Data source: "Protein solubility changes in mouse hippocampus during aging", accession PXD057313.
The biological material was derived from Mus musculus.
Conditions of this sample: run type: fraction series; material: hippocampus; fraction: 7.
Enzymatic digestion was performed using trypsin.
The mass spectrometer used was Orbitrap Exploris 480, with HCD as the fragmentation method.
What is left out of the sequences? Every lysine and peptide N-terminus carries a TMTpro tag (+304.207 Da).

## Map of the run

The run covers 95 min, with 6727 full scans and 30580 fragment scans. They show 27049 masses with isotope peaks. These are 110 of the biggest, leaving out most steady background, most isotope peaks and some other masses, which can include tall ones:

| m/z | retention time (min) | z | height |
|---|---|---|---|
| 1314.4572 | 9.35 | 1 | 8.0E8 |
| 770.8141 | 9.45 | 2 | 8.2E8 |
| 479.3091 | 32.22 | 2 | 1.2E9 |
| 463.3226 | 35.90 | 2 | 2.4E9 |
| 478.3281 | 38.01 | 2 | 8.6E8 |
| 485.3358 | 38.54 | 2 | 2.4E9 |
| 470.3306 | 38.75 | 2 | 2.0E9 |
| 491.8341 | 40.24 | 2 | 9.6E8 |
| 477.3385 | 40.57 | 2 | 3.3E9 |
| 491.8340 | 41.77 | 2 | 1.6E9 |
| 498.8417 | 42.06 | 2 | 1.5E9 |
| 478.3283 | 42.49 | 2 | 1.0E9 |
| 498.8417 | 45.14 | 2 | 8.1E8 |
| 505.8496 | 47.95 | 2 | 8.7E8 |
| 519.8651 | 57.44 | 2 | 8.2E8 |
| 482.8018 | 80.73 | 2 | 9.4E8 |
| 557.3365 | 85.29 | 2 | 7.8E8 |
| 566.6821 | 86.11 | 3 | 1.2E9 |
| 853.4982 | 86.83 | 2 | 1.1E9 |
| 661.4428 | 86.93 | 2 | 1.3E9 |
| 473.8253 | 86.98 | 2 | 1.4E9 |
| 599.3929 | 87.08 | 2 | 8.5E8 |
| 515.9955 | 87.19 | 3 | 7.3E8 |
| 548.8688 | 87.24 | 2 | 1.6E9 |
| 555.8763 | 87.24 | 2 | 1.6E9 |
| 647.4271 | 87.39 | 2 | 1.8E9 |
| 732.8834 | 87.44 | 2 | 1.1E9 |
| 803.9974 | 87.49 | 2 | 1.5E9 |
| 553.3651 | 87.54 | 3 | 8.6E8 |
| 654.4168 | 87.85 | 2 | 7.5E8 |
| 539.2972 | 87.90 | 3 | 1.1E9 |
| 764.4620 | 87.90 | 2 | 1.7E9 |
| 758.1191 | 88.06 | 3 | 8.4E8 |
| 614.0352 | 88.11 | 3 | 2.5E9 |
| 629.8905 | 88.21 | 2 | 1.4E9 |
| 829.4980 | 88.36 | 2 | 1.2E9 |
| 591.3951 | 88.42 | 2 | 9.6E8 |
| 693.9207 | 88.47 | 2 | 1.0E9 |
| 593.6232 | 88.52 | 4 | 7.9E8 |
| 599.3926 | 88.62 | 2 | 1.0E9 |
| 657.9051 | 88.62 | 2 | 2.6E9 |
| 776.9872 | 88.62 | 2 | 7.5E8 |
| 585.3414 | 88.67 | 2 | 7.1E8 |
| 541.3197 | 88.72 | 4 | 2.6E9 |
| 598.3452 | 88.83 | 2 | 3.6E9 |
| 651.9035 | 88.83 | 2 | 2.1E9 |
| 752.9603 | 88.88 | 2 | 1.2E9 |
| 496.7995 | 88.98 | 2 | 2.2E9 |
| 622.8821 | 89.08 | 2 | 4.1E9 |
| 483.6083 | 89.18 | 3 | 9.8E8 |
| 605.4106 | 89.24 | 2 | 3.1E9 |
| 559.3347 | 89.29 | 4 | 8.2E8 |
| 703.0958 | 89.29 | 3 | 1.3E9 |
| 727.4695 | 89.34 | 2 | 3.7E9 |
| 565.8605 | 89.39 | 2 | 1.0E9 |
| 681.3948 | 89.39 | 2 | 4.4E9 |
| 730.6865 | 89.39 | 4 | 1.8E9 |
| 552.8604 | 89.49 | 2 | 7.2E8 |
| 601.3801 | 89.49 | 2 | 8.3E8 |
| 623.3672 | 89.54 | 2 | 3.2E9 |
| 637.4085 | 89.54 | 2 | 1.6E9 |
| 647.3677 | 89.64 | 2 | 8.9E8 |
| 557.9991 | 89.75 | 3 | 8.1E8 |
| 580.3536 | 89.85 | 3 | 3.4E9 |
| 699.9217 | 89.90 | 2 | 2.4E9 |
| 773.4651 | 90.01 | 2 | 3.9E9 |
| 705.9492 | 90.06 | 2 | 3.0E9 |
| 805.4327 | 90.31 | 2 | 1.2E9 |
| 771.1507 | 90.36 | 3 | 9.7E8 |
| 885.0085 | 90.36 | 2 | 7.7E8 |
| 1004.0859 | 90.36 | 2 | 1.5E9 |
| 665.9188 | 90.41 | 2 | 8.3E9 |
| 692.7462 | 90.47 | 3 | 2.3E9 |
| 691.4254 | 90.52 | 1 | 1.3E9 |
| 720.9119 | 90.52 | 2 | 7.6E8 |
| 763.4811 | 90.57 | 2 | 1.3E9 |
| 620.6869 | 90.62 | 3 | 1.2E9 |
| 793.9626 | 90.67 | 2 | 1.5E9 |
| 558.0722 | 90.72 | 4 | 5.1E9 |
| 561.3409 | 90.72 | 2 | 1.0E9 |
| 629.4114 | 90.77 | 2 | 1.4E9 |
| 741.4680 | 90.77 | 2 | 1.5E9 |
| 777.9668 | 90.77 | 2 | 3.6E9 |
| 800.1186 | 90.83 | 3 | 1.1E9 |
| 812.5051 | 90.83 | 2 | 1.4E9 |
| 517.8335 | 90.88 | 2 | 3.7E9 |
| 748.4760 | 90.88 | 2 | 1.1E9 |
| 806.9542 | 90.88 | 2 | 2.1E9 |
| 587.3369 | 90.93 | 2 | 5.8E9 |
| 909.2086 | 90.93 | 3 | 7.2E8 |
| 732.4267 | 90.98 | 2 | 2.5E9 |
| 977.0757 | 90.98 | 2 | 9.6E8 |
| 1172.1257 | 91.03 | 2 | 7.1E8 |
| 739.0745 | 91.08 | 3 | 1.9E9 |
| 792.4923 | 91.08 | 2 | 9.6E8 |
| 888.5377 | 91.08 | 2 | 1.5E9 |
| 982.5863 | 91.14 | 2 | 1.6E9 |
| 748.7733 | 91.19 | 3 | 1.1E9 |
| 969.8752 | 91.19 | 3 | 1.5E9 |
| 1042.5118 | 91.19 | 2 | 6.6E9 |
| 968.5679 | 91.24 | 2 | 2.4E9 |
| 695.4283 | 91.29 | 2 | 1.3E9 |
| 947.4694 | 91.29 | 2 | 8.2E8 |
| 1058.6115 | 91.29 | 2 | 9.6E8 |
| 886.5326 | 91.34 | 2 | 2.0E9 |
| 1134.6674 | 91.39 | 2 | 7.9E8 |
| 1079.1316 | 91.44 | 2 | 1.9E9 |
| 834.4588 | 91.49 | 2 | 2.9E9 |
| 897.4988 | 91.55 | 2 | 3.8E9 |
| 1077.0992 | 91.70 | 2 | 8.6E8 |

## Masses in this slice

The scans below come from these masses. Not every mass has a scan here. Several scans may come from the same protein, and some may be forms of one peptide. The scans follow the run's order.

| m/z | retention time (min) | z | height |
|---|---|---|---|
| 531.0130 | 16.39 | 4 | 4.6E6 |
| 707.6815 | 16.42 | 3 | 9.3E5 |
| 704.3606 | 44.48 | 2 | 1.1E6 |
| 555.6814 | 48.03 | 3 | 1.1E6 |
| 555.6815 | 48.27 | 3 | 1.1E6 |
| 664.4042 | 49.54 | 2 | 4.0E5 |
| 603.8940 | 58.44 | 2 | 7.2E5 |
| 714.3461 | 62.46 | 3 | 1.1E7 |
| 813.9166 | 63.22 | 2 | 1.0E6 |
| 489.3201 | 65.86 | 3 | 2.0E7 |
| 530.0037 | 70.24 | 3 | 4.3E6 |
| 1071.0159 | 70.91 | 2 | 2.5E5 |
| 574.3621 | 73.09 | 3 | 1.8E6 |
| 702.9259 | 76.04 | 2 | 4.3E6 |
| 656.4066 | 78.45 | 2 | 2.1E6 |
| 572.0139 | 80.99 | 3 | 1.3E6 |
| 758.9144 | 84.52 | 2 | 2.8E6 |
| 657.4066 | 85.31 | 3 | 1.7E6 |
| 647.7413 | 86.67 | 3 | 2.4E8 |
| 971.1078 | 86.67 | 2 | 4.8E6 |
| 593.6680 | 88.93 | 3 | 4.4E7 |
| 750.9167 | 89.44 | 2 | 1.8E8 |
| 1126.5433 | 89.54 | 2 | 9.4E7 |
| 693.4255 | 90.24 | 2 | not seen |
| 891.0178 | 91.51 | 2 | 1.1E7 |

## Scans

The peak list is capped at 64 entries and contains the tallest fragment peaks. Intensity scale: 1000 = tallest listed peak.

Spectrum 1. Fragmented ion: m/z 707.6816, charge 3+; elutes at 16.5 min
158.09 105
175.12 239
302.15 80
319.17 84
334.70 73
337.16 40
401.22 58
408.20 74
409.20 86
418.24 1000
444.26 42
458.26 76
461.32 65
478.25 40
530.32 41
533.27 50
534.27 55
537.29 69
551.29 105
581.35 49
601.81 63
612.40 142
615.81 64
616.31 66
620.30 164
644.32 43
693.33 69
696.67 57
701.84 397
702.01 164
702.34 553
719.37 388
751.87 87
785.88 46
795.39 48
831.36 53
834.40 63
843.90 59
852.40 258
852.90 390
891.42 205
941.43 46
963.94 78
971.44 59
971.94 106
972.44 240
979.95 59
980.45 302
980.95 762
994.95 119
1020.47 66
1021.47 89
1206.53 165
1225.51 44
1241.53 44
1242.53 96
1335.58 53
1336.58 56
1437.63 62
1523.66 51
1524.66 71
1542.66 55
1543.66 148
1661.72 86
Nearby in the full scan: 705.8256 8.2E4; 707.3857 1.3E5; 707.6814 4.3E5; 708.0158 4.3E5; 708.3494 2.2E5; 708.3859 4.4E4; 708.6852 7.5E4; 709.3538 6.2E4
Annotation: 175.12 = y_1 +R; 319.17 = y_3 +GS; 418.24 = y_4 +V; 533.27 = y_5 +D; 620.30 = y_6 +S; 719.37 = y_7 +V; 834.40 = y_8 +D; 891.42 = y_9 +G; 1020.47 = y_10 +E; 1206.53 = y_12 +GE; 1335.58 = y_13 +E; 1523.66 = y_15 +ST; 461.32 = b_1 +R; 458.26 = b_5 2+; 551.29 = b_7 2+ +GE; 615.81 = b_8 2+ +E; 644.32 = b_9 2+ +G; 701.84 = b_10 2+ +D; 852.40 = b_13 2+ +VSD; 158.09 = y_1-NH3; 302.15 = y_3-NH3; 401.22 = y_4-NH3; 581.35 = b_2-NH3; 334.70 = b_3-NH3 2+; 478.25 = b_6-NH3 2+; 785.88 = b_12-H2O 2+; 702.01 = precursor-NH3 3+; 616.31 = b_8 2+ iso1; 702.34 = b_10 2+ iso1; 852.90 = b_13 2+ iso1; 1336.58 = y_13 iso1; 1524.66 = y_15 iso1
Top candidate: RHSTEGEEGDVSDVGSR 0.99
Source protein: F-box only protein 41 (Fbxo41, Q6NS60)

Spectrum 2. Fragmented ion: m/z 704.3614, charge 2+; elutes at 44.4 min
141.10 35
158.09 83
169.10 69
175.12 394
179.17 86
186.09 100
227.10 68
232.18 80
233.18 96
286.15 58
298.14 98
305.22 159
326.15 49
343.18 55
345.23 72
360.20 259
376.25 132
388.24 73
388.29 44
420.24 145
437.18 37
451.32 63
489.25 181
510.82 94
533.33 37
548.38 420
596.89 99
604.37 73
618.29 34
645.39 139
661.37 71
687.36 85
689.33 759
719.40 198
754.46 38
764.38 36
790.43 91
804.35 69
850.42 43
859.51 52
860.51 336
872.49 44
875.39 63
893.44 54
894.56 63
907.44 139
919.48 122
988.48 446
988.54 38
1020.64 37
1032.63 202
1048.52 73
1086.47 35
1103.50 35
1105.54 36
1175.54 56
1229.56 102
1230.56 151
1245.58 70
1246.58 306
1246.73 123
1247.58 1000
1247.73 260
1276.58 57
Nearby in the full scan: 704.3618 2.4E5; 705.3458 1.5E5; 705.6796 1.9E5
Annotation: 175.12 = y_1 +R; 360.20 = y_3 +GQ; 489.25 = y_4 +E; 618.29 = y_5 +E; 689.33 = y_6 +A; 804.35 = y_7 +D; 875.39 = y_8 +A; 988.48 = y_9 +L; 420.24 = b_1 +D; 533.33 = b_2 +L; 604.37 = b_3 +A; 719.40 = b_4 +D; 790.43 = b_5 +A; 919.48 = b_6 +E; 1048.52 = b_7 +E; 1105.54 = b_8 +G; 158.09 = y_1-NH3; 286.15 = y_2-NH3; 343.18 = y_3-NH3; 305.22 = whole tag
Top candidate: DLADAEEGQR 0.99
Source protein: Ciliary rootlet coiled-coil protein 2 (Crocc2, F6XLV1)

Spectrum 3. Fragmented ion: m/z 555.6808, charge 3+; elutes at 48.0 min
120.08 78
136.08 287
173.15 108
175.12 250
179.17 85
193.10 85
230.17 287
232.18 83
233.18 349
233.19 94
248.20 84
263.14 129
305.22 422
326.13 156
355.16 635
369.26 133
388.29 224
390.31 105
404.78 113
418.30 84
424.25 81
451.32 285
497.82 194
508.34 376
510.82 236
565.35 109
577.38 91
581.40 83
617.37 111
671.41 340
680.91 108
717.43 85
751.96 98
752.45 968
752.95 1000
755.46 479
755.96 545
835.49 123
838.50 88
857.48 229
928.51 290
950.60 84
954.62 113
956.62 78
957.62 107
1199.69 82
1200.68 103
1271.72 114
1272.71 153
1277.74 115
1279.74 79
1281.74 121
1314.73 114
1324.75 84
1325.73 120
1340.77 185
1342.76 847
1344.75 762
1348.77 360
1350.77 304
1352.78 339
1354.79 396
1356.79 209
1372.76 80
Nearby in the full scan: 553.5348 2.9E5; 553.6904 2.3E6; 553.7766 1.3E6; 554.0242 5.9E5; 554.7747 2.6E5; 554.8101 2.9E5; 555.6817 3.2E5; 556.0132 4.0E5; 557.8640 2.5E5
Annotation: 451.32 = y_1 +K; 508.34 = y_2 +G; 671.41 = y_3 +Y; 857.48 = y_5 +GE; 928.51 = y_6 +A; 369.26 = b_1 2+ +K; 404.78 = b_2 2+ +A; 497.82 = b_4 2+ +GE; 136.08 = Y immonium; 305.22 = whole tag
Top candidate: KAGEYGK 0.98
Source protein: Exosome complex component 10 (Exosc10, P56960)

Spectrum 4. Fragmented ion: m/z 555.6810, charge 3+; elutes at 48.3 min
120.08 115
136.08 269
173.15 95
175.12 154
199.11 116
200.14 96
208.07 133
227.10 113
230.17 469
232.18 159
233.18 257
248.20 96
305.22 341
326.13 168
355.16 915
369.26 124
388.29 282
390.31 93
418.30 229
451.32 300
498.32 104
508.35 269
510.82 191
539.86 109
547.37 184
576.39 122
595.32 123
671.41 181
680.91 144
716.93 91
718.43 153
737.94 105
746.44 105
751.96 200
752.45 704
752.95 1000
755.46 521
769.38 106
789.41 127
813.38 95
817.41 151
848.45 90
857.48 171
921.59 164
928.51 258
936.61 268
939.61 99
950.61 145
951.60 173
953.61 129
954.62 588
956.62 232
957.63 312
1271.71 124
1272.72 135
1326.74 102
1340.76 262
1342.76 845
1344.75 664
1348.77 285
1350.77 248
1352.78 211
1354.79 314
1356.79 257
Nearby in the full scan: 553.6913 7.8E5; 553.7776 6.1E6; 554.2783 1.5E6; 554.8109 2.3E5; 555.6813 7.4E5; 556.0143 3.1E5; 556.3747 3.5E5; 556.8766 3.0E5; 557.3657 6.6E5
Same precursor as scan 3 and at about the same time. The peaks in common include scan 3's b_1 2+, y_1, y_2, y_3, y_5 and y_6.
Annotation: 451.32 = y_1 +K; 508.35 = y_2 +G; 671.41 = y_3 +Y; 857.48 = y_5 +GE; 928.51 = y_6 +A; 369.26 = b_1 2+ +K; 136.08 = Y immonium; 305.22 = whole tag
Top candidate: KAGEYGK 0.90
Source protein: Exosome complex component 10 (Exosc10, P56960)

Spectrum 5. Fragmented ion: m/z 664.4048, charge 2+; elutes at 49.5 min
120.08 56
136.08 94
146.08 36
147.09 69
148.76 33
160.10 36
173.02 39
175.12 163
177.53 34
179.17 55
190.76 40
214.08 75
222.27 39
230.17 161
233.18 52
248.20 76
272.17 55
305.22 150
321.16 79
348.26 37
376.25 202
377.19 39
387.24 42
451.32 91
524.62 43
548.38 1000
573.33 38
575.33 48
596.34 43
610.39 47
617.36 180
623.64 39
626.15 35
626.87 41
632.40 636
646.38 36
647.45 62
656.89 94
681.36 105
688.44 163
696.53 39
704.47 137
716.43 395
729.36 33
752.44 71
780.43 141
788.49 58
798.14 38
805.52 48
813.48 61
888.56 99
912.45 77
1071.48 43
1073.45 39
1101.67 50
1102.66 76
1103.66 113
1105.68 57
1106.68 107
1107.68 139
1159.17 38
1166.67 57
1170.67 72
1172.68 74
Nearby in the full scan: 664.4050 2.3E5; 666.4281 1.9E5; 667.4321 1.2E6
Annotation: 451.32 = y_1 +K; 548.38 = y_2 +P; 647.45 = y_3 +V; 704.47 = y_4 +G; 805.52 = y_5 +T; 376.25 = b_1 +A; 681.36 = b_4 +M[+15.9949]TG; 780.43 = b_5 +V; 788.49 = y_5-NH3; 888.56 = y_6-CH4SO; 617.36 = b_4-CH4SO; 716.43 = b_5-CH4SO; 813.48 = b_6-CH4SO; 348.26 = a_1; 596.34 = a_3; 752.44 = a_5; 632.40 = precursor-CH4SO 2+; 305.22 = whole tag
Top candidate: AM[+15.9949]TGVPK 0.99
Source protein: Coiled-coil domain-containing protein 22 (Ccdc22, Q9JIG7)

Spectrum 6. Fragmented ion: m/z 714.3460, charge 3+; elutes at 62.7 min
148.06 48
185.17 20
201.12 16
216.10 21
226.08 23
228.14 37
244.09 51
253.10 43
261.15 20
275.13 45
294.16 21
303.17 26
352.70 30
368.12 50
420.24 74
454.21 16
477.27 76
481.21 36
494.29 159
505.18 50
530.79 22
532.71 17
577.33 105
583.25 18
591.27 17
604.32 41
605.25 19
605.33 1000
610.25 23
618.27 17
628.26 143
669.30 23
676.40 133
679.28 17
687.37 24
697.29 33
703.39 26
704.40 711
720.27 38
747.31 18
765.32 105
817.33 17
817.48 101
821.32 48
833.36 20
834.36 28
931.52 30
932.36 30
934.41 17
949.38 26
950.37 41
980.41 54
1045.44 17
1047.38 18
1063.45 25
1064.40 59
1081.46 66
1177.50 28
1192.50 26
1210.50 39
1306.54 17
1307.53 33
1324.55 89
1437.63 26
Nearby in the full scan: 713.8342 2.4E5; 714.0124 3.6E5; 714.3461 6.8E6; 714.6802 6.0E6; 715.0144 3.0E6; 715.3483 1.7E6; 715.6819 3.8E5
Annotation: 148.06 = y_1 +E; 261.15 = y_2 +L; 628.26 = y_5 +HDD; 765.32 = y_6 +H; 980.41 = y_8 +SQ; 1081.46 = y_9 +T; 1210.50 = y_10 +E; 1324.55 = y_11 +N; 1437.63 = y_12 +I; 420.24 = b_1 +D; 477.27 = b_2 +G; 605.33 = b_3 +Q; 704.40 = b_4 +V; 817.48 = b_5 +I; 931.52 = b_6 +N; 610.25 = y_5-H2O; 747.31 = y_6-H2O; 1063.45 = y_9-H2O; 1192.50 = y_10-H2O; 1306.54 = y_11-H2O; 1307.53 = y_11-NH3; 687.37 = b_4-NH3; 577.33 = a_3; 676.40 = a_4; 216.10 = SQ internal; 226.08 = NE-H2O internal; 228.14 = QV internal; 244.09 = NE internal; 253.10 = HD internal; 275.13 = HH internal; 368.12 = HDD internal; 454.21 = TSQH internal; 481.21 = HDDL internal; 505.18 = HHDD internal
Top candidate: DGQVINETSQHHDDLE 0.99
Source protein: Vimentin (Vim, P20152)

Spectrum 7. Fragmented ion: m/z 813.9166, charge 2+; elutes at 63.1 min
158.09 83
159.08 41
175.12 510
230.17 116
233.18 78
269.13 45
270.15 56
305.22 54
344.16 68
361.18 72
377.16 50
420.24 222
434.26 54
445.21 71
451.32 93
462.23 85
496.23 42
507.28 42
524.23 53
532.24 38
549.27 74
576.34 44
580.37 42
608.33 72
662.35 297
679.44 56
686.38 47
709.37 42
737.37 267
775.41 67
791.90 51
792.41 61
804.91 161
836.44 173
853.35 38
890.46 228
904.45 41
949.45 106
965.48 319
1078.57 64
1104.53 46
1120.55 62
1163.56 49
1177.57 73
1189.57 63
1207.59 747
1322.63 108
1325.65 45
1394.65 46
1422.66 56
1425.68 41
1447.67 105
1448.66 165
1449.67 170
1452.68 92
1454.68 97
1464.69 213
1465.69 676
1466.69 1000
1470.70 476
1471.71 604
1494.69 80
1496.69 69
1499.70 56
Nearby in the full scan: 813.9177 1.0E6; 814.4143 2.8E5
Annotation: 175.12 = y_1 +R; 361.18 = y_3 +GE; 462.23 = y_4 +T; 549.27 = y_5 +S; 662.35 = y_6 +I; 890.46 = y_8 +VE; 1120.55 = y_10 +TE; 1207.59 = y_11 +S; 420.24 = b_1 +D; 507.28 = b_2 +S; 608.33 = b_3 +T; 737.37 = b_4 +E; 836.44 = b_5 +V; 965.48 = b_6 +E; 1078.57 = b_7 +I; 158.09 = y_1-NH3; 344.16 = y_3-NH3; 445.21 = y_4-NH3; 532.24 = y_5-NH3; 1189.57 = y_11-H2O; 709.37 = a_4; 804.91 = precursor-H2O 2+; 159.08 = TG internal; 305.22 = whole tag
Top candidate: DSTEVEISTGER 0.99
Source protein: Dedicator of cytokinesis protein 7 (Dock7, Q8R1A4)

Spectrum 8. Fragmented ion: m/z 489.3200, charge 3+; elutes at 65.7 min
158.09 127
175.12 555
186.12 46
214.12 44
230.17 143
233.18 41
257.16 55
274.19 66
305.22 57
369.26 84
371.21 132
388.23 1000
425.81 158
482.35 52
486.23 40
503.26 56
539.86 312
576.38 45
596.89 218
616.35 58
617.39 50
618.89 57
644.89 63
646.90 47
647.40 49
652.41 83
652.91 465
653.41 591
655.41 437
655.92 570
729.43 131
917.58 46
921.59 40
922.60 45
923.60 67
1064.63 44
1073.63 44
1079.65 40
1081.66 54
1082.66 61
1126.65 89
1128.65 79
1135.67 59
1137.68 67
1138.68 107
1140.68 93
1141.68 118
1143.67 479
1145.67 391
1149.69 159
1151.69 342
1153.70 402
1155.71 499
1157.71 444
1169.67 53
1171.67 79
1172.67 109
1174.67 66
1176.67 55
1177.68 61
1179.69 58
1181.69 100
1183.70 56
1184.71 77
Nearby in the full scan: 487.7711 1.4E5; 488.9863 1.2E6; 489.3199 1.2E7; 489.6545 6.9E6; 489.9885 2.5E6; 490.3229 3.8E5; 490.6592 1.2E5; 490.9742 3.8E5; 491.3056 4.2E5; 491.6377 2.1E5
Annotation: 175.12 = y_1 +R; 274.19 = y_2 +V; 388.23 = y_3 +N; 503.26 = y_4 +D; 616.35 = y_5 +I; 729.43 = y_6 +I; 369.26 = b_1 2+ +K; 425.81 = b_2 2+ +I; 482.35 = b_3 2+ +I; 539.86 = b_4 2+ +D; 596.89 = b_5 2+ +N; 158.09 = y_1-NH3; 257.16 = y_2-NH3; 371.21 = y_3-NH3; 486.23 = y_4-NH3; 305.22 = whole tag
Top candidate: KIIDNVR 0.99
Source protein: Cytoplasmic dynein 1 heavy chain 1 (Dync1h1, Q9JHU4)

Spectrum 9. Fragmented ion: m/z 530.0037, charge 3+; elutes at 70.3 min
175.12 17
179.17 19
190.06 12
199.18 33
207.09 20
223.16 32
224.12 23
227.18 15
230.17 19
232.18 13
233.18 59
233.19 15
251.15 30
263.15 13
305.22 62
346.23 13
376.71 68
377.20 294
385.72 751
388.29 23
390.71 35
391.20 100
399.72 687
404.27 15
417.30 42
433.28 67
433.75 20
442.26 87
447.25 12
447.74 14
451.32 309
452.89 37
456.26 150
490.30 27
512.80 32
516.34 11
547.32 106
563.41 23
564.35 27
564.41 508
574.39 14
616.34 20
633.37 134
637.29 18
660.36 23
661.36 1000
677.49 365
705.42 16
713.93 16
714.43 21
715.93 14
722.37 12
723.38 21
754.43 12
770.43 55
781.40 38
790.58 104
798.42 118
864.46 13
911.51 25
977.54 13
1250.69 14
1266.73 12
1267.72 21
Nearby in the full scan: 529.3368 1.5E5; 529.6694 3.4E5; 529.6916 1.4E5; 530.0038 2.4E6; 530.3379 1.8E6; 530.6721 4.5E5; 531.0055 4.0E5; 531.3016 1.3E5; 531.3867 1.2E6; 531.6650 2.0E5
Annotation: 451.32 = y_1 +K; 564.41 = y_2 +L; 677.49 = y_3 +I; 790.58 = y_4 +L; 433.28 = b_1 +Q; 490.30 = b_2 +G; 547.32 = b_3 +G; 661.36 = b_4 +N; 798.42 = b_5 +H; 399.72 = b_5 2+; 911.51 = b_6 +L; 456.26 = b_6 2+; 512.80 = b_7 2+ +I; 781.40 = b_5-NH3; 390.71 = b_5-H2O 2+; 391.20 = b_5-NH3 2+; 447.25 = b_6-H2O 2+; 447.74 = b_6-NH3 2+; 633.37 = a_4; 770.43 = a_5; 199.18 = LI-CO internal; 223.16 = HL-CO internal; 227.18 = LI internal; 251.15 = HL internal; 305.22 = whole tag
Top candidate: QGGNHLILK 0.99
Source protein: SH3 and multiple ankyrin repeat domains protein 2 (Shank2, Q80Z38)

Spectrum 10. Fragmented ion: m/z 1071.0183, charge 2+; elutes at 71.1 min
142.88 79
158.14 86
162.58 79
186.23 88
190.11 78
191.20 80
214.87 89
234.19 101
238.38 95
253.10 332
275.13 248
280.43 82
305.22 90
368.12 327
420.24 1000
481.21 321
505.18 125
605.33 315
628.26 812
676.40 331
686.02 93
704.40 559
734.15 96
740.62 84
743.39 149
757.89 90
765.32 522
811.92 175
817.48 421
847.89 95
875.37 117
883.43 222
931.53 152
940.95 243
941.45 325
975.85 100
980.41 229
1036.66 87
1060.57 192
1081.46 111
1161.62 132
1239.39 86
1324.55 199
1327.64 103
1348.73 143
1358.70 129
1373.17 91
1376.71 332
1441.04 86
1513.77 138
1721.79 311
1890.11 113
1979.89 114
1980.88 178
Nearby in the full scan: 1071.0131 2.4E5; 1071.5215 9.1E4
Same neutral mass as scan 6, in a different charge state, but 8 min later. Shared peaks include scan 6's b_4, b_5, b_6, y_5, y_6, y_8, y_9 and y_11.
Annotation: 628.26 = y_5; 765.32 = y_6 +H; 980.41 = y_8 +SQ; 1081.46 = y_9 +T; 1324.55 = y_11 +NE; 1721.79 = y_15; 420.24 = b_1 +D; 605.33 = b_3 +GQ; 704.40 = b_4 +V; 817.48 = b_5 +I; 931.53 = b_6 +N; 1060.57 = b_7 +E; 1161.62 = b_8 +T; 1376.71 = b_10 +SQ; 1513.77 = b_11 +H; 883.43 = b_13 2+ +HD; 940.95 = b_14 2+ +D; 875.37 = y_7-H2O; 1358.70 = b_10-H2O; 676.40 = a_4; 253.10 = HD internal; 275.13 = HH internal; 368.12 = HDD internal; 481.21 = HDDL internal; 505.18 = HHDD internal; 305.22 = whole tag; 941.45 = b_14 2+ iso1
Top candidate: DGQVINETSQHHDDLE 0.99
Source protein: Vimentin (Vim, P20152)

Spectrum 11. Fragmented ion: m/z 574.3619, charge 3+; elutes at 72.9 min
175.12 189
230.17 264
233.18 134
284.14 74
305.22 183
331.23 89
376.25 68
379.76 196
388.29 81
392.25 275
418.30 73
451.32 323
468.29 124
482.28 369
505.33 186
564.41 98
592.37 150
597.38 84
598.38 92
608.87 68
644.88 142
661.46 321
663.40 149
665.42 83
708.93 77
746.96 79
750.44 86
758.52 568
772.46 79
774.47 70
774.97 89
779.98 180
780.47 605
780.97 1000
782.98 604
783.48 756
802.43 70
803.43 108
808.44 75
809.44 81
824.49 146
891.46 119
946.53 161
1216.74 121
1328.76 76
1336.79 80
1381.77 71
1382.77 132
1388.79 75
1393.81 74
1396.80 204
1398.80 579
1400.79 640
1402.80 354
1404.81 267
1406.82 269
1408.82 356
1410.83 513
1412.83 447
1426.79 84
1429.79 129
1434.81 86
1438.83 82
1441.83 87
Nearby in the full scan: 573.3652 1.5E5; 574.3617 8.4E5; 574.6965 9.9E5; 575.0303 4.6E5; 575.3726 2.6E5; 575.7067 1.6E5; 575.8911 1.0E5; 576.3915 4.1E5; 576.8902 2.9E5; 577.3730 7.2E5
Annotation: 451.32 = y_1 +K; 564.41 = y_2 +L; 661.46 = y_3 +P; 331.23 = y_3 2+; 758.52 = y_4 +P; 379.76 = y_4 2+; 1216.74 = y_9; 608.87 = y_9 2+; 665.42 = y_10 2+ +I; 392.25 = b_1 +S; 505.33 = b_2 +I; 592.37 = b_3 +S; 663.40 = b_4 +A; 750.44 = b_5 +S; 482.28 = b_7 2+ +GR; 946.53 = b_7-NH3; 305.22 = whole tag
Top candidate: SISASGRPPLK 0.99
Source protein: Bridge-like lipid transfer protein family member 1 (Bltp1, A2AAE1)

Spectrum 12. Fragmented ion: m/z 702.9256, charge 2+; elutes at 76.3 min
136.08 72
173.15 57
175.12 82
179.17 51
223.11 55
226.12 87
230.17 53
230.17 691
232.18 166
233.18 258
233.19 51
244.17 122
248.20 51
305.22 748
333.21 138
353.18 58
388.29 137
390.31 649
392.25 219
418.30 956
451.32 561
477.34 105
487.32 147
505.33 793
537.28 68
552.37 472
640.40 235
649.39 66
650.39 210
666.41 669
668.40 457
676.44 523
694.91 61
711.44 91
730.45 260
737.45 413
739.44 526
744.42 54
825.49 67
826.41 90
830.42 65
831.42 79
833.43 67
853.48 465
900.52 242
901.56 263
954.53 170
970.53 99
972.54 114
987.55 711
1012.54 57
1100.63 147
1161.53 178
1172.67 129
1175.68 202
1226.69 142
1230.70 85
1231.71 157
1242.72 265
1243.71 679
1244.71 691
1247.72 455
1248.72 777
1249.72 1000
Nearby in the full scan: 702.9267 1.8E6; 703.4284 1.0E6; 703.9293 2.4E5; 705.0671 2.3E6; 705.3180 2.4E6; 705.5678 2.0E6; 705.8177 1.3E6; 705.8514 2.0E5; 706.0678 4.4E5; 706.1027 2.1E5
Annotation: 451.32 = y_1 +K; 552.37 = y_2 +T; 666.41 = y_3 +N; 737.45 = y_4 +A; 900.52 = y_5 +Y; 987.55 = y_6 +S; 418.30 = b_1 +I; 505.33 = b_2 +S; 668.40 = b_3 +Y; 739.44 = b_4 +A; 853.48 = b_5 +N; 954.53 = b_6 +T; 649.39 = y_3-NH3; 970.53 = y_6-NH3; 487.32 = b_2-H2O; 650.39 = b_3-H2O; 390.31 = a_1; 477.34 = a_2; 640.40 = a_3; 711.44 = a_4; 825.49 = a_5; 136.08 = Y immonium; 305.22 = whole tag
Top candidate: ISYANTK 0.99
Source protein: Large ribosomal subunit protein uL4m (Mrpl4, Q9DCU6)

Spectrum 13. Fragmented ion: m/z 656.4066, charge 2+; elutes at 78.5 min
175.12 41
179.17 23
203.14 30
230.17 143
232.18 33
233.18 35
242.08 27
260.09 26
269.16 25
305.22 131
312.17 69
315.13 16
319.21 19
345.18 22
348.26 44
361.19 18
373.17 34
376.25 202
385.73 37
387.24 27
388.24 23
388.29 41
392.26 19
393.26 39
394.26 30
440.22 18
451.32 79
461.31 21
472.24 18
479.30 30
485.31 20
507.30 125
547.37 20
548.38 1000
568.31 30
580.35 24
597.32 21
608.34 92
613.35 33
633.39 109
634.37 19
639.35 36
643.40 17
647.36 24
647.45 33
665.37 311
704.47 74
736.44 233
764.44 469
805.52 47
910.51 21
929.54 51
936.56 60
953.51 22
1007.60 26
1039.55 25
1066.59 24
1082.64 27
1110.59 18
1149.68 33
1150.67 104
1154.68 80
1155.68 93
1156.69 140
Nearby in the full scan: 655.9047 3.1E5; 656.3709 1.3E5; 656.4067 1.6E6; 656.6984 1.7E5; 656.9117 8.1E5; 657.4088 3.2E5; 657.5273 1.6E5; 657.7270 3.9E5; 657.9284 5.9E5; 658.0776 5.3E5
Relative to scan 5, this peptide measures about 16.00 Da lighter. Recurring here: that scan's b_1, y_1, y_2, y_3, y_4 and y_5. Shifted by that mass: scan 5's b_4 to 665.37, b_5 to 764.44.
Annotation: 451.32 = y_1 +K; 548.38 = y_2 +P; 647.45 = y_3 +V; 704.47 = y_4 +G; 805.52 = y_5 +T; 936.56 = y_6 +M; 376.25 = b_1 +A; 507.30 = b_2 +M; 608.34 = b_3 +T; 665.37 = b_4 +G; 764.44 = b_5 +V; 394.26 = y_5-H2O 2+; 647.36 = b_4-H2O; 348.26 = a_1; 479.30 = a_2; 580.35 = a_3; 736.44 = a_5; 305.22 = whole tag
Top candidate: AMTGVPK 0.99
Source protein: Coiled-coil domain-containing protein 22 (Ccdc22, Q9JIG7)

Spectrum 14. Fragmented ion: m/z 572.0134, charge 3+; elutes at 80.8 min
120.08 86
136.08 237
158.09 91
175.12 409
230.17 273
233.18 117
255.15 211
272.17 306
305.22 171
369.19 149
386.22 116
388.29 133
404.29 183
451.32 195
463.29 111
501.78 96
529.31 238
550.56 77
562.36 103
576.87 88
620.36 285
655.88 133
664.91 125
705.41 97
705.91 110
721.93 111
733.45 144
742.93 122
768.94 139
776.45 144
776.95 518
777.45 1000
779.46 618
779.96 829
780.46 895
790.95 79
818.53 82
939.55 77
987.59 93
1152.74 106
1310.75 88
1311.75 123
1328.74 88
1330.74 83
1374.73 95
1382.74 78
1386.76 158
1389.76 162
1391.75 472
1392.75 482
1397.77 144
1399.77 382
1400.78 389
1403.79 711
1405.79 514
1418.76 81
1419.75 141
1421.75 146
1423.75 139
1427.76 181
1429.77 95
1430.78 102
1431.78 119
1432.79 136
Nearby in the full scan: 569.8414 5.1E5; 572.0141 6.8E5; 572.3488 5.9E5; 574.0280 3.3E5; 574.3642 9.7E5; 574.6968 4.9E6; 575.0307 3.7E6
Annotation: 175.12 = y_1 +R; 272.17 = y_2 +P; 386.22 = y_3 +N; 818.53 = y_4 +K; 1310.75 = y_8; 655.88 = y_8 2+; 404.29 = b_1 +V; 620.36 = b_3 +SE; 733.45 = b_4 +L; 664.91 = b_6 2+ +YK; 721.93 = b_7 2+ +N; 158.09 = y_1-NH3; 255.15 = y_2-NH3; 369.19 = y_3-NH3; 136.08 = Y immonium; 305.22 = whole tag; 1311.75 = y_8 iso1
Top candidate: VSELYKNPR 0.99
Source protein: Glycogen phosphorylase, muscle form (Pygm, Q9WUB3)

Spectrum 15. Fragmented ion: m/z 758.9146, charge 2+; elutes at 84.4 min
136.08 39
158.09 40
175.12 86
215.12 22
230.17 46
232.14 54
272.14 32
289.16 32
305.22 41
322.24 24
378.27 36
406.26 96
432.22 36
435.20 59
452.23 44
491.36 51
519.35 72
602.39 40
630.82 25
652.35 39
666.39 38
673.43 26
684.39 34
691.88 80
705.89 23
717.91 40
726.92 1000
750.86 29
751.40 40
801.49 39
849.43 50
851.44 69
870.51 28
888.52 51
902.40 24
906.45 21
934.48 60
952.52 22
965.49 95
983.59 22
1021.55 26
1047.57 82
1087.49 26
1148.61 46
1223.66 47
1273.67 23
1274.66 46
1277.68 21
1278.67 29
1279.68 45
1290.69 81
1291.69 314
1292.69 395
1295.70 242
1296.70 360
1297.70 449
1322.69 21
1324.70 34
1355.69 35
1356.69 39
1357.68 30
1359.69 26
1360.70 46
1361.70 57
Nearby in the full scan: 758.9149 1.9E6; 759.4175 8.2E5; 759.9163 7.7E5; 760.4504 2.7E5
Annotation: 175.12 = y_1 +R; 232.14 = y_2 +G; 289.16 = y_3 +G; 452.23 = y_4 +Y; 652.35 = y_6 +SI; 851.44 = y_8 +AQ; 406.26 = b_1 +T; 519.35 = b_2 +L; 666.39 = b_3 +M[+15.9949]; 952.52 = b_6 +AQS; 158.09 = y_1-NH3; 215.12 = y_2-NH3; 272.14 = y_3-NH3; 435.20 = y_4-NH3; 934.48 = y_9-CH4SO; 1047.57 = y_10-CH4SO; 602.39 = b_3-CH4SO; 673.43 = b_4-CH4SO; 801.49 = b_5-CH4SO; 888.52 = b_6-CH4SO; 1324.70 = b_10-H2O; 378.27 = a_1; 491.36 = a_2; 726.92 = precursor-CH4SO 2+; 136.08 = Y immonium; 305.22 = whole tag
Top candidate: TLM[+15.9949]AQSIYGGR 0.99
Source protein: Cytoplasmic dynein 1 heavy chain 1 (Dync1h1, Q9JHU4)

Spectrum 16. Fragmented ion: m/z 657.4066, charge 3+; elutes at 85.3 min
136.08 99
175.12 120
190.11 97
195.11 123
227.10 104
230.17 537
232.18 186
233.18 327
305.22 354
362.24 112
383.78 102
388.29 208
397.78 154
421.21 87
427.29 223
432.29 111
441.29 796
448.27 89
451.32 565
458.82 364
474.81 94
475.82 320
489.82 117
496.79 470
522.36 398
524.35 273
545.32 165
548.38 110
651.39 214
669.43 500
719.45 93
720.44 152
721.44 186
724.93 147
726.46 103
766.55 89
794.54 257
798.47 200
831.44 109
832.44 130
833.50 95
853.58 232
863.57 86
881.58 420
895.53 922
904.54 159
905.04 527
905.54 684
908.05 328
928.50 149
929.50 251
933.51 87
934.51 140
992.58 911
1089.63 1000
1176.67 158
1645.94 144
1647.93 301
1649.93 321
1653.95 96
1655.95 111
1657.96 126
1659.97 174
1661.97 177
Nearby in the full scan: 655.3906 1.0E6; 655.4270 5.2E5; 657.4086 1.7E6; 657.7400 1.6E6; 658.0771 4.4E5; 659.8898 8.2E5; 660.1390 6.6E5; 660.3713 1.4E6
Annotation: 451.32 = y_1 +K; 522.36 = y_2 +A; 669.43 = y_3 +F; 798.47 = y_4 +E; 895.53 = y_5 +P; 448.27 = y_5 2+; 992.58 = y_6 +P; 496.79 = y_6 2+; 1089.63 = y_7 +P; 545.32 = y_7 2+; 1176.67 = y_8 +S; 362.24 = b_1 +G; 794.54 = b_2 +K; 397.78 = b_2 2+; 881.58 = b_3 +S; 441.29 = b_3 2+; 489.82 = b_4 2+ +P; 651.39 = b_7 2+ +PPE; 724.93 = b_8 2+ +F; 863.57 = b_3-H2O; 432.29 = b_3-H2O 2+; 766.55 = a_2; 853.58 = a_3; 195.11 = PP internal; 227.10 = PE internal; 421.21 = PPPE internal; 305.22 = whole tag
Top candidate: GKSPPPEFAK 0.99
Source protein: Importin subunit alpha-5 (Kpna1, Q60960)

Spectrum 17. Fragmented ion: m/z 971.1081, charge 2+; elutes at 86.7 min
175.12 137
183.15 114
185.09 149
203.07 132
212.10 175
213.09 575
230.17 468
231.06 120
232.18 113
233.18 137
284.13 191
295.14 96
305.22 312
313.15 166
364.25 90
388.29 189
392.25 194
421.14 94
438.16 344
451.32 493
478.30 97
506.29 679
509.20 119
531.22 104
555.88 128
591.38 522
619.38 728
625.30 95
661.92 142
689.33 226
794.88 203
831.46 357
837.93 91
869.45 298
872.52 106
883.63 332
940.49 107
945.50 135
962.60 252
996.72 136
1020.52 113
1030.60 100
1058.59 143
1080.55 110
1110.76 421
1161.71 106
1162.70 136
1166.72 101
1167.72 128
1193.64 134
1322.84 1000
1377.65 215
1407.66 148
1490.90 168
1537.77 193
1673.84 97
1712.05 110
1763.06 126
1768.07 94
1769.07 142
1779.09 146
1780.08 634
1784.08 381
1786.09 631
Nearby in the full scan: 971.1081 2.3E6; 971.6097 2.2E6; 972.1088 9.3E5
Annotation: 451.32 = y_1 +K; 883.63 = y_2 +K; 996.72 = y_3 +L; 1110.76 = y_4 +N; 555.88 = y_4 2+; 1322.84 = y_6 +PD; 661.92 = y_6 2+; 392.25 = b_1 +S; 506.29 = b_2 +N; 619.38 = b_3 +L; 831.46 = b_5 +PD; 945.50 = b_6 +N; 1058.59 = b_7 +L; 1490.90 = b_8 +K; 364.25 = a_1; 478.30 = a_2; 591.38 = a_3; 1030.60 = a_7; 962.60 = precursor-NH3 2+; 185.09 = PD-CO internal; 213.09 = PD internal; 872.52 = PDNLK internal; 305.22 = whole tag
Top candidate: SNLPDNLKK 0.99
Source protein: Cytoplasmic dynein 1 heavy chain 1 (Dync1h1, Q9JHU4)

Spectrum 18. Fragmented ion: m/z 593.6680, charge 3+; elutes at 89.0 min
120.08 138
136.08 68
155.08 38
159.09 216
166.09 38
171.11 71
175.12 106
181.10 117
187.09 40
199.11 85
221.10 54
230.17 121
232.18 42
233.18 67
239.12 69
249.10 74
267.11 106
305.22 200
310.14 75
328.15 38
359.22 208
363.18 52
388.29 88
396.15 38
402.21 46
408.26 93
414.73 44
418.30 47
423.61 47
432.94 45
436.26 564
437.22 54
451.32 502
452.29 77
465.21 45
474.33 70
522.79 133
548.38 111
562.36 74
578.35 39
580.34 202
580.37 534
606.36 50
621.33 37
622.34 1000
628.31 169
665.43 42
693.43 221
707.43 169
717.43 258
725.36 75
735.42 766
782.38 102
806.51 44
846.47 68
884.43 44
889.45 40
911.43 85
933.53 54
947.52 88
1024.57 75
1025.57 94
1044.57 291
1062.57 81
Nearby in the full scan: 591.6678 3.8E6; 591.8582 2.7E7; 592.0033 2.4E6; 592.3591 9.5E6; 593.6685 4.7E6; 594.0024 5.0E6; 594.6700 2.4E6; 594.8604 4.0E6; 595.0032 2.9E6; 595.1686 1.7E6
Annotation: 451.32 = y_1 +K; 580.37 = y_2 +E; 717.43 = y_3 +H; 359.22 = y_3 2+; 846.47 = y_4 +E; 947.52 = y_5 +T; 1044.57 = y_6 +P; 522.79 = y_6 2+; 436.26 = b_1 +M; 622.34 = b_2 +W; 735.42 = b_3 +I; 933.53 = b_5 +PT; 1062.57 = b_6 +E; 562.36 = y_2-H2O; 414.73 = y_4-H2O 2+; 408.26 = a_1; 707.43 = a_3; 171.11 = PT-CO internal; 181.10 = PT-H2O internal; 199.11 = PT internal; 239.12 = EH-CO internal; 249.10 = EH-H2O internal; 267.11 = EH internal; 310.14 = PTE-H2O internal; 328.15 = PTE internal; 396.15 = EHE internal; 465.21 = PTEH internal; 159.09 = W immonium; 305.22 = whole tag
Top candidate: MWIPTEHEK 0.99
Source protein: Dedicator of cytokinesis protein 4 (Dock4, P59764)

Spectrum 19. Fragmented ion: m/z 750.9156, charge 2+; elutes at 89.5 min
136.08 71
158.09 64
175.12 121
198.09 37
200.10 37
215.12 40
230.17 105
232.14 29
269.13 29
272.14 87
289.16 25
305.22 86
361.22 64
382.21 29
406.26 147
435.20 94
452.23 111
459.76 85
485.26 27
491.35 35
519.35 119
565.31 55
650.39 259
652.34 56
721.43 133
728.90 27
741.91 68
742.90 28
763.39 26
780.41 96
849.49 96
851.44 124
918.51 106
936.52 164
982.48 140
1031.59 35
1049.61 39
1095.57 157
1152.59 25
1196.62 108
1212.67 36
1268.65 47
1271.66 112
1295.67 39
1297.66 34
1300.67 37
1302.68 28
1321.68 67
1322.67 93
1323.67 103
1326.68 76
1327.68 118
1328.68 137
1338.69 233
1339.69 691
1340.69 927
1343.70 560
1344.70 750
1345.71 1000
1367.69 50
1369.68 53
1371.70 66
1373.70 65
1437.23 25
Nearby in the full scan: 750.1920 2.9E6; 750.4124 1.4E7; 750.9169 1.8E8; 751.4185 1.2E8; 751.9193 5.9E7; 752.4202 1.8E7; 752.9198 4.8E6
Relative to scan 15, this peptide measures about 16.00 Da lighter. Recurring here: that scan's b_1, b_2, y_1, y_2, y_3, y_4, y_6 and y_8. Moved by the same mass: that scan's b_3 to 650.39, b_6 to 936.52.
Annotation: 175.12 = y_1 +R; 232.14 = y_2 +G; 289.16 = y_3 +G; 452.23 = y_4 +Y; 565.31 = y_5 +I; 652.34 = y_6 +S; 780.41 = y_7 +Q; 851.44 = y_8 +A; 982.48 = y_9 +M; 1095.57 = y_10 +L; 406.26 = b_1 +T; 519.35 = b_2 +L; 650.39 = b_3 +M; 721.43 = b_4 +A; 849.49 = b_5 +Q; 936.52 = b_6 +S; 1049.61 = b_7 +I; 1212.67 = b_8 +Y; 158.09 = y_1-NH3; 215.12 = y_2-NH3; 272.14 = y_3-NH3; 435.20 = y_4-NH3; 918.51 = b_6-H2O; 1031.59 = b_7-H2O; 491.35 = a_2; 741.91 = precursor-H2O 2+; 136.08 = Y immonium; 305.22 = whole tag
Top candidate: TLMAQSIYGGR 0.99
Source protein: Cytoplasmic dynein 1 heavy chain 1 (Dync1h1, Q9JHU4)

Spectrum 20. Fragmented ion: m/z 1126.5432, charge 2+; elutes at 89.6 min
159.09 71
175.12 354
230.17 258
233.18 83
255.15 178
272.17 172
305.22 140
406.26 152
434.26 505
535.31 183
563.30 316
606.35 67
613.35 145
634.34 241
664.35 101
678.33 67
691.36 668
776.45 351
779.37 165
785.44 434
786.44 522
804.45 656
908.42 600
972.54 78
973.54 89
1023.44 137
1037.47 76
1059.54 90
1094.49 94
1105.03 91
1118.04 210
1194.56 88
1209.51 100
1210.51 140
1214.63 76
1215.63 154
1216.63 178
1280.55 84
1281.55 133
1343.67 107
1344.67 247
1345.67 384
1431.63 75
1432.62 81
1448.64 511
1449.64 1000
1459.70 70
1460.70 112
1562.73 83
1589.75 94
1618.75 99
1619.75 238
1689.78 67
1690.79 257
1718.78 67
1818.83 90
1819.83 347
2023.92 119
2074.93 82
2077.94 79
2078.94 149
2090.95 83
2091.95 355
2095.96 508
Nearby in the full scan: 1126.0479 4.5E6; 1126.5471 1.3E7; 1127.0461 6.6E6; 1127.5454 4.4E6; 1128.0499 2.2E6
Annotation: 175.12 = y_1 +R; 678.33 = y_5; 779.37 = y_6 +T; 908.42 = y_7 +E; 1023.44 = y_8 +D; 1209.51 = y_10 +GE; 1280.55 = y_11 +A; 1448.64 = y_13 +PA; 1618.75 = y_15 +GL; 1689.78 = y_16 +A; 1818.83 = y_17 +E; 434.26 = b_1 +E; 563.30 = b_2 +E; 634.34 = b_3 +A; 691.36 = b_4 +G; 804.45 = b_5 +L; 972.54 = b_7 +PA; 1344.67 = b_11; 786.44 = b_5-H2O; 406.26 = a_1; 535.31 = a_2; 606.35 = a_3; 776.45 = a_5; 159.09 = W immonium; 305.22 = whole tag; 973.54 = b_7 iso1; 1210.51 = y_10 iso1; 1281.55 = y_11 iso1; 1345.67 = b_11 iso1
Top candidate: EEAGLPAAGEDETSWTER 0.99
Source protein: Chondroitin sulfate proteoglycan 5 (Cspg5, Q71M36)

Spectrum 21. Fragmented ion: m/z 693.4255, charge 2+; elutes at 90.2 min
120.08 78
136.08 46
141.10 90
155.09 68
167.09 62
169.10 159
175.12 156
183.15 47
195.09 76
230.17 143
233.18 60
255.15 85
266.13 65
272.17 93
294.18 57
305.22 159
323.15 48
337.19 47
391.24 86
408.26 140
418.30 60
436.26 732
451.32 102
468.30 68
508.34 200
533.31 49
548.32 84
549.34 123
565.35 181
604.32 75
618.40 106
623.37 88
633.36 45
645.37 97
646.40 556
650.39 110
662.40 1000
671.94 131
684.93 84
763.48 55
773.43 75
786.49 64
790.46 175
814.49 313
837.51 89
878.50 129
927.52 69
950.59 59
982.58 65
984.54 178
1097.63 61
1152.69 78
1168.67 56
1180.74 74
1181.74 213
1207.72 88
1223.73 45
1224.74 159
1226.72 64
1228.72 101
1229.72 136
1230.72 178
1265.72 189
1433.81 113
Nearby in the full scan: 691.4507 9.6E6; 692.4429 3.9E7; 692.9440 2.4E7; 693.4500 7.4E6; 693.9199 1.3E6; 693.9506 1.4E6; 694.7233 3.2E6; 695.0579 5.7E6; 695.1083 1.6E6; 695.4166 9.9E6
Annotation: 451.32 = y_1 +K; 508.34 = y_2 +G; 623.37 = y_3 +D; 837.51 = y_5 +TI; 950.59 = y_6 +I; 436.26 = b_1 +M; 549.34 = b_2 +I; 650.39 = b_3 +T; 763.48 = b_4 +I; 878.50 = b_5 +D; 408.26 = a_1; 305.22 = whole tag
Top candidate: MITIDGK 0.99
Source protein: Ras-related protein Rab-2A (Rab2a, P53994)

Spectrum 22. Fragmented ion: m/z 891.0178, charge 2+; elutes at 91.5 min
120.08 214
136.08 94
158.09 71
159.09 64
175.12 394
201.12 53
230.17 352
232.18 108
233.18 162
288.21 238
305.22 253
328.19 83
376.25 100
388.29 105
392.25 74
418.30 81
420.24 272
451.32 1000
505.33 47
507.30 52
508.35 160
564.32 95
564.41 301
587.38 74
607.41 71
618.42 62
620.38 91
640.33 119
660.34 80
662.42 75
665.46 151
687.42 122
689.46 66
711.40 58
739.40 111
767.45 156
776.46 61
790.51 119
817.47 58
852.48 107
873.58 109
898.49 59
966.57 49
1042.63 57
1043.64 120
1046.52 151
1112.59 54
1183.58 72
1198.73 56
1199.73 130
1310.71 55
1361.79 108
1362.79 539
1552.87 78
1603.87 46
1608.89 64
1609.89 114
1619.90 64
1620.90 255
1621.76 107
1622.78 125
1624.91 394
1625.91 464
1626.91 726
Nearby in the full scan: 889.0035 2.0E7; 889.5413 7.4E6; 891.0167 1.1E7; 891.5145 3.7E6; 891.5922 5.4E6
Annotation: 175.12 = y_1 +R; 288.21 = y_2 +L; 687.42 = y_7; 1042.63 = y_10 +LLE; 1198.73 = y_12 +GV; 1361.79 = y_13 +Y; 420.24 = b_1 +D; 640.33 = b_3 +YG; 739.40 = b_4 +V; 852.48 = b_5 +L; 158.09 = y_1-NH3; 392.25 = a_1; 711.40 = a_4; 136.08 = Y immonium; 305.22 = whole tag
Top candidate: DYGVLLESAGIALR 0.99
Source protein: Thioredoxin-dependent peroxide reductase, mitochondrial (Prdx3, P20108)

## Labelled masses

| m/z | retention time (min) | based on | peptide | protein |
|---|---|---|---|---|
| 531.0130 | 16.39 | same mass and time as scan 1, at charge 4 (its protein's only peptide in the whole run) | RHSTEGEEGDVSDVGSR | Fbxo41 (rests on one peptide) |
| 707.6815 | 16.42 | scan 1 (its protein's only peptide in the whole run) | RHSTEGEEGDVSDVGSR | Fbxo41 (rests on one peptide) |
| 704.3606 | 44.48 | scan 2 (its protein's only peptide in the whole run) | DLADAEEGQR | Crocc2 (rests on one peptide) |
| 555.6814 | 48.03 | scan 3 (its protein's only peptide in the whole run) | KAGEYGK | Exosc10 (rests on one peptide) |
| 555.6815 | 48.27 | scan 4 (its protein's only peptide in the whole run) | KAGEYGK | Exosc10 (rests on one peptide) |
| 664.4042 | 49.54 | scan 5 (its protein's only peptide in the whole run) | AM[+15.9949]TGVPK | Ccdc22 (rests on one peptide) |
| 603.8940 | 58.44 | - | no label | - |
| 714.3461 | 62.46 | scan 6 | DGQVINETSQHHDDLE | Vim |
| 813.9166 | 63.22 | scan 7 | DSTEVEISTGER | Dock7 |
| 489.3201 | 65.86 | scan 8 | KIIDNVR | Dync1h1 |
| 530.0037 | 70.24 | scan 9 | QGGNHLILK | Shank2 |
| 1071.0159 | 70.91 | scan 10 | DGQVINETSQHHDDLE | Vim |
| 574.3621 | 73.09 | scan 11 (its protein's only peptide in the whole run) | SISASGRPPLK | Bltp1 (rests on one peptide) |
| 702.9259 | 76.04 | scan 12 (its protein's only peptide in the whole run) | ISYANTK | Mrpl4 (rests on one peptide) |
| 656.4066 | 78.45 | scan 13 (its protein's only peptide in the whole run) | AMTGVPK | Ccdc22 (rests on one peptide) |
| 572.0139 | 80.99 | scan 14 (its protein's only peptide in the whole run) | VSELYKNPR | Pygm (rests on one peptide) |
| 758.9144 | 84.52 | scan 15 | TLM[+15.9949]AQSIYGGR | Dync1h1 |
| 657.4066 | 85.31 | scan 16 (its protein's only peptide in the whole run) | GKSPPPEFAK | Kpna1 (rests on one peptide) |
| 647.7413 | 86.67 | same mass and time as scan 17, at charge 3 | SNLPDNLKK | Dync1h1 |
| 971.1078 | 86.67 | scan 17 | SNLPDNLKK | Dync1h1 |
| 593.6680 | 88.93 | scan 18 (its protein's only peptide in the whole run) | MWIPTEHEK | Dock4 (rests on one peptide) |
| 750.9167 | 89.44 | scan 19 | TLMAQSIYGGR | Dync1h1 |
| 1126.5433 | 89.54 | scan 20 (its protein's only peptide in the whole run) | EEAGLPAAGEDETSWTER | Cspg5 (rests on one peptide) |
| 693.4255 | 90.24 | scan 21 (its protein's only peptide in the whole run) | MITIDGK | Rab2a (rests on one peptide) |
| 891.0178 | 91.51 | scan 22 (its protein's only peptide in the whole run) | DYGVLLESAGIALR | Prdx3 (rests on one peptide) |

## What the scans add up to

- Scans 8, 15, 17 and 19: 3 peptides of Cytoplasmic dynein 1 heavy chain 1 (Dync1h1, Q9JHU4). These scans cover residues 2024-2032, 2284-2290 and 4243-4253 of its 4644 residues.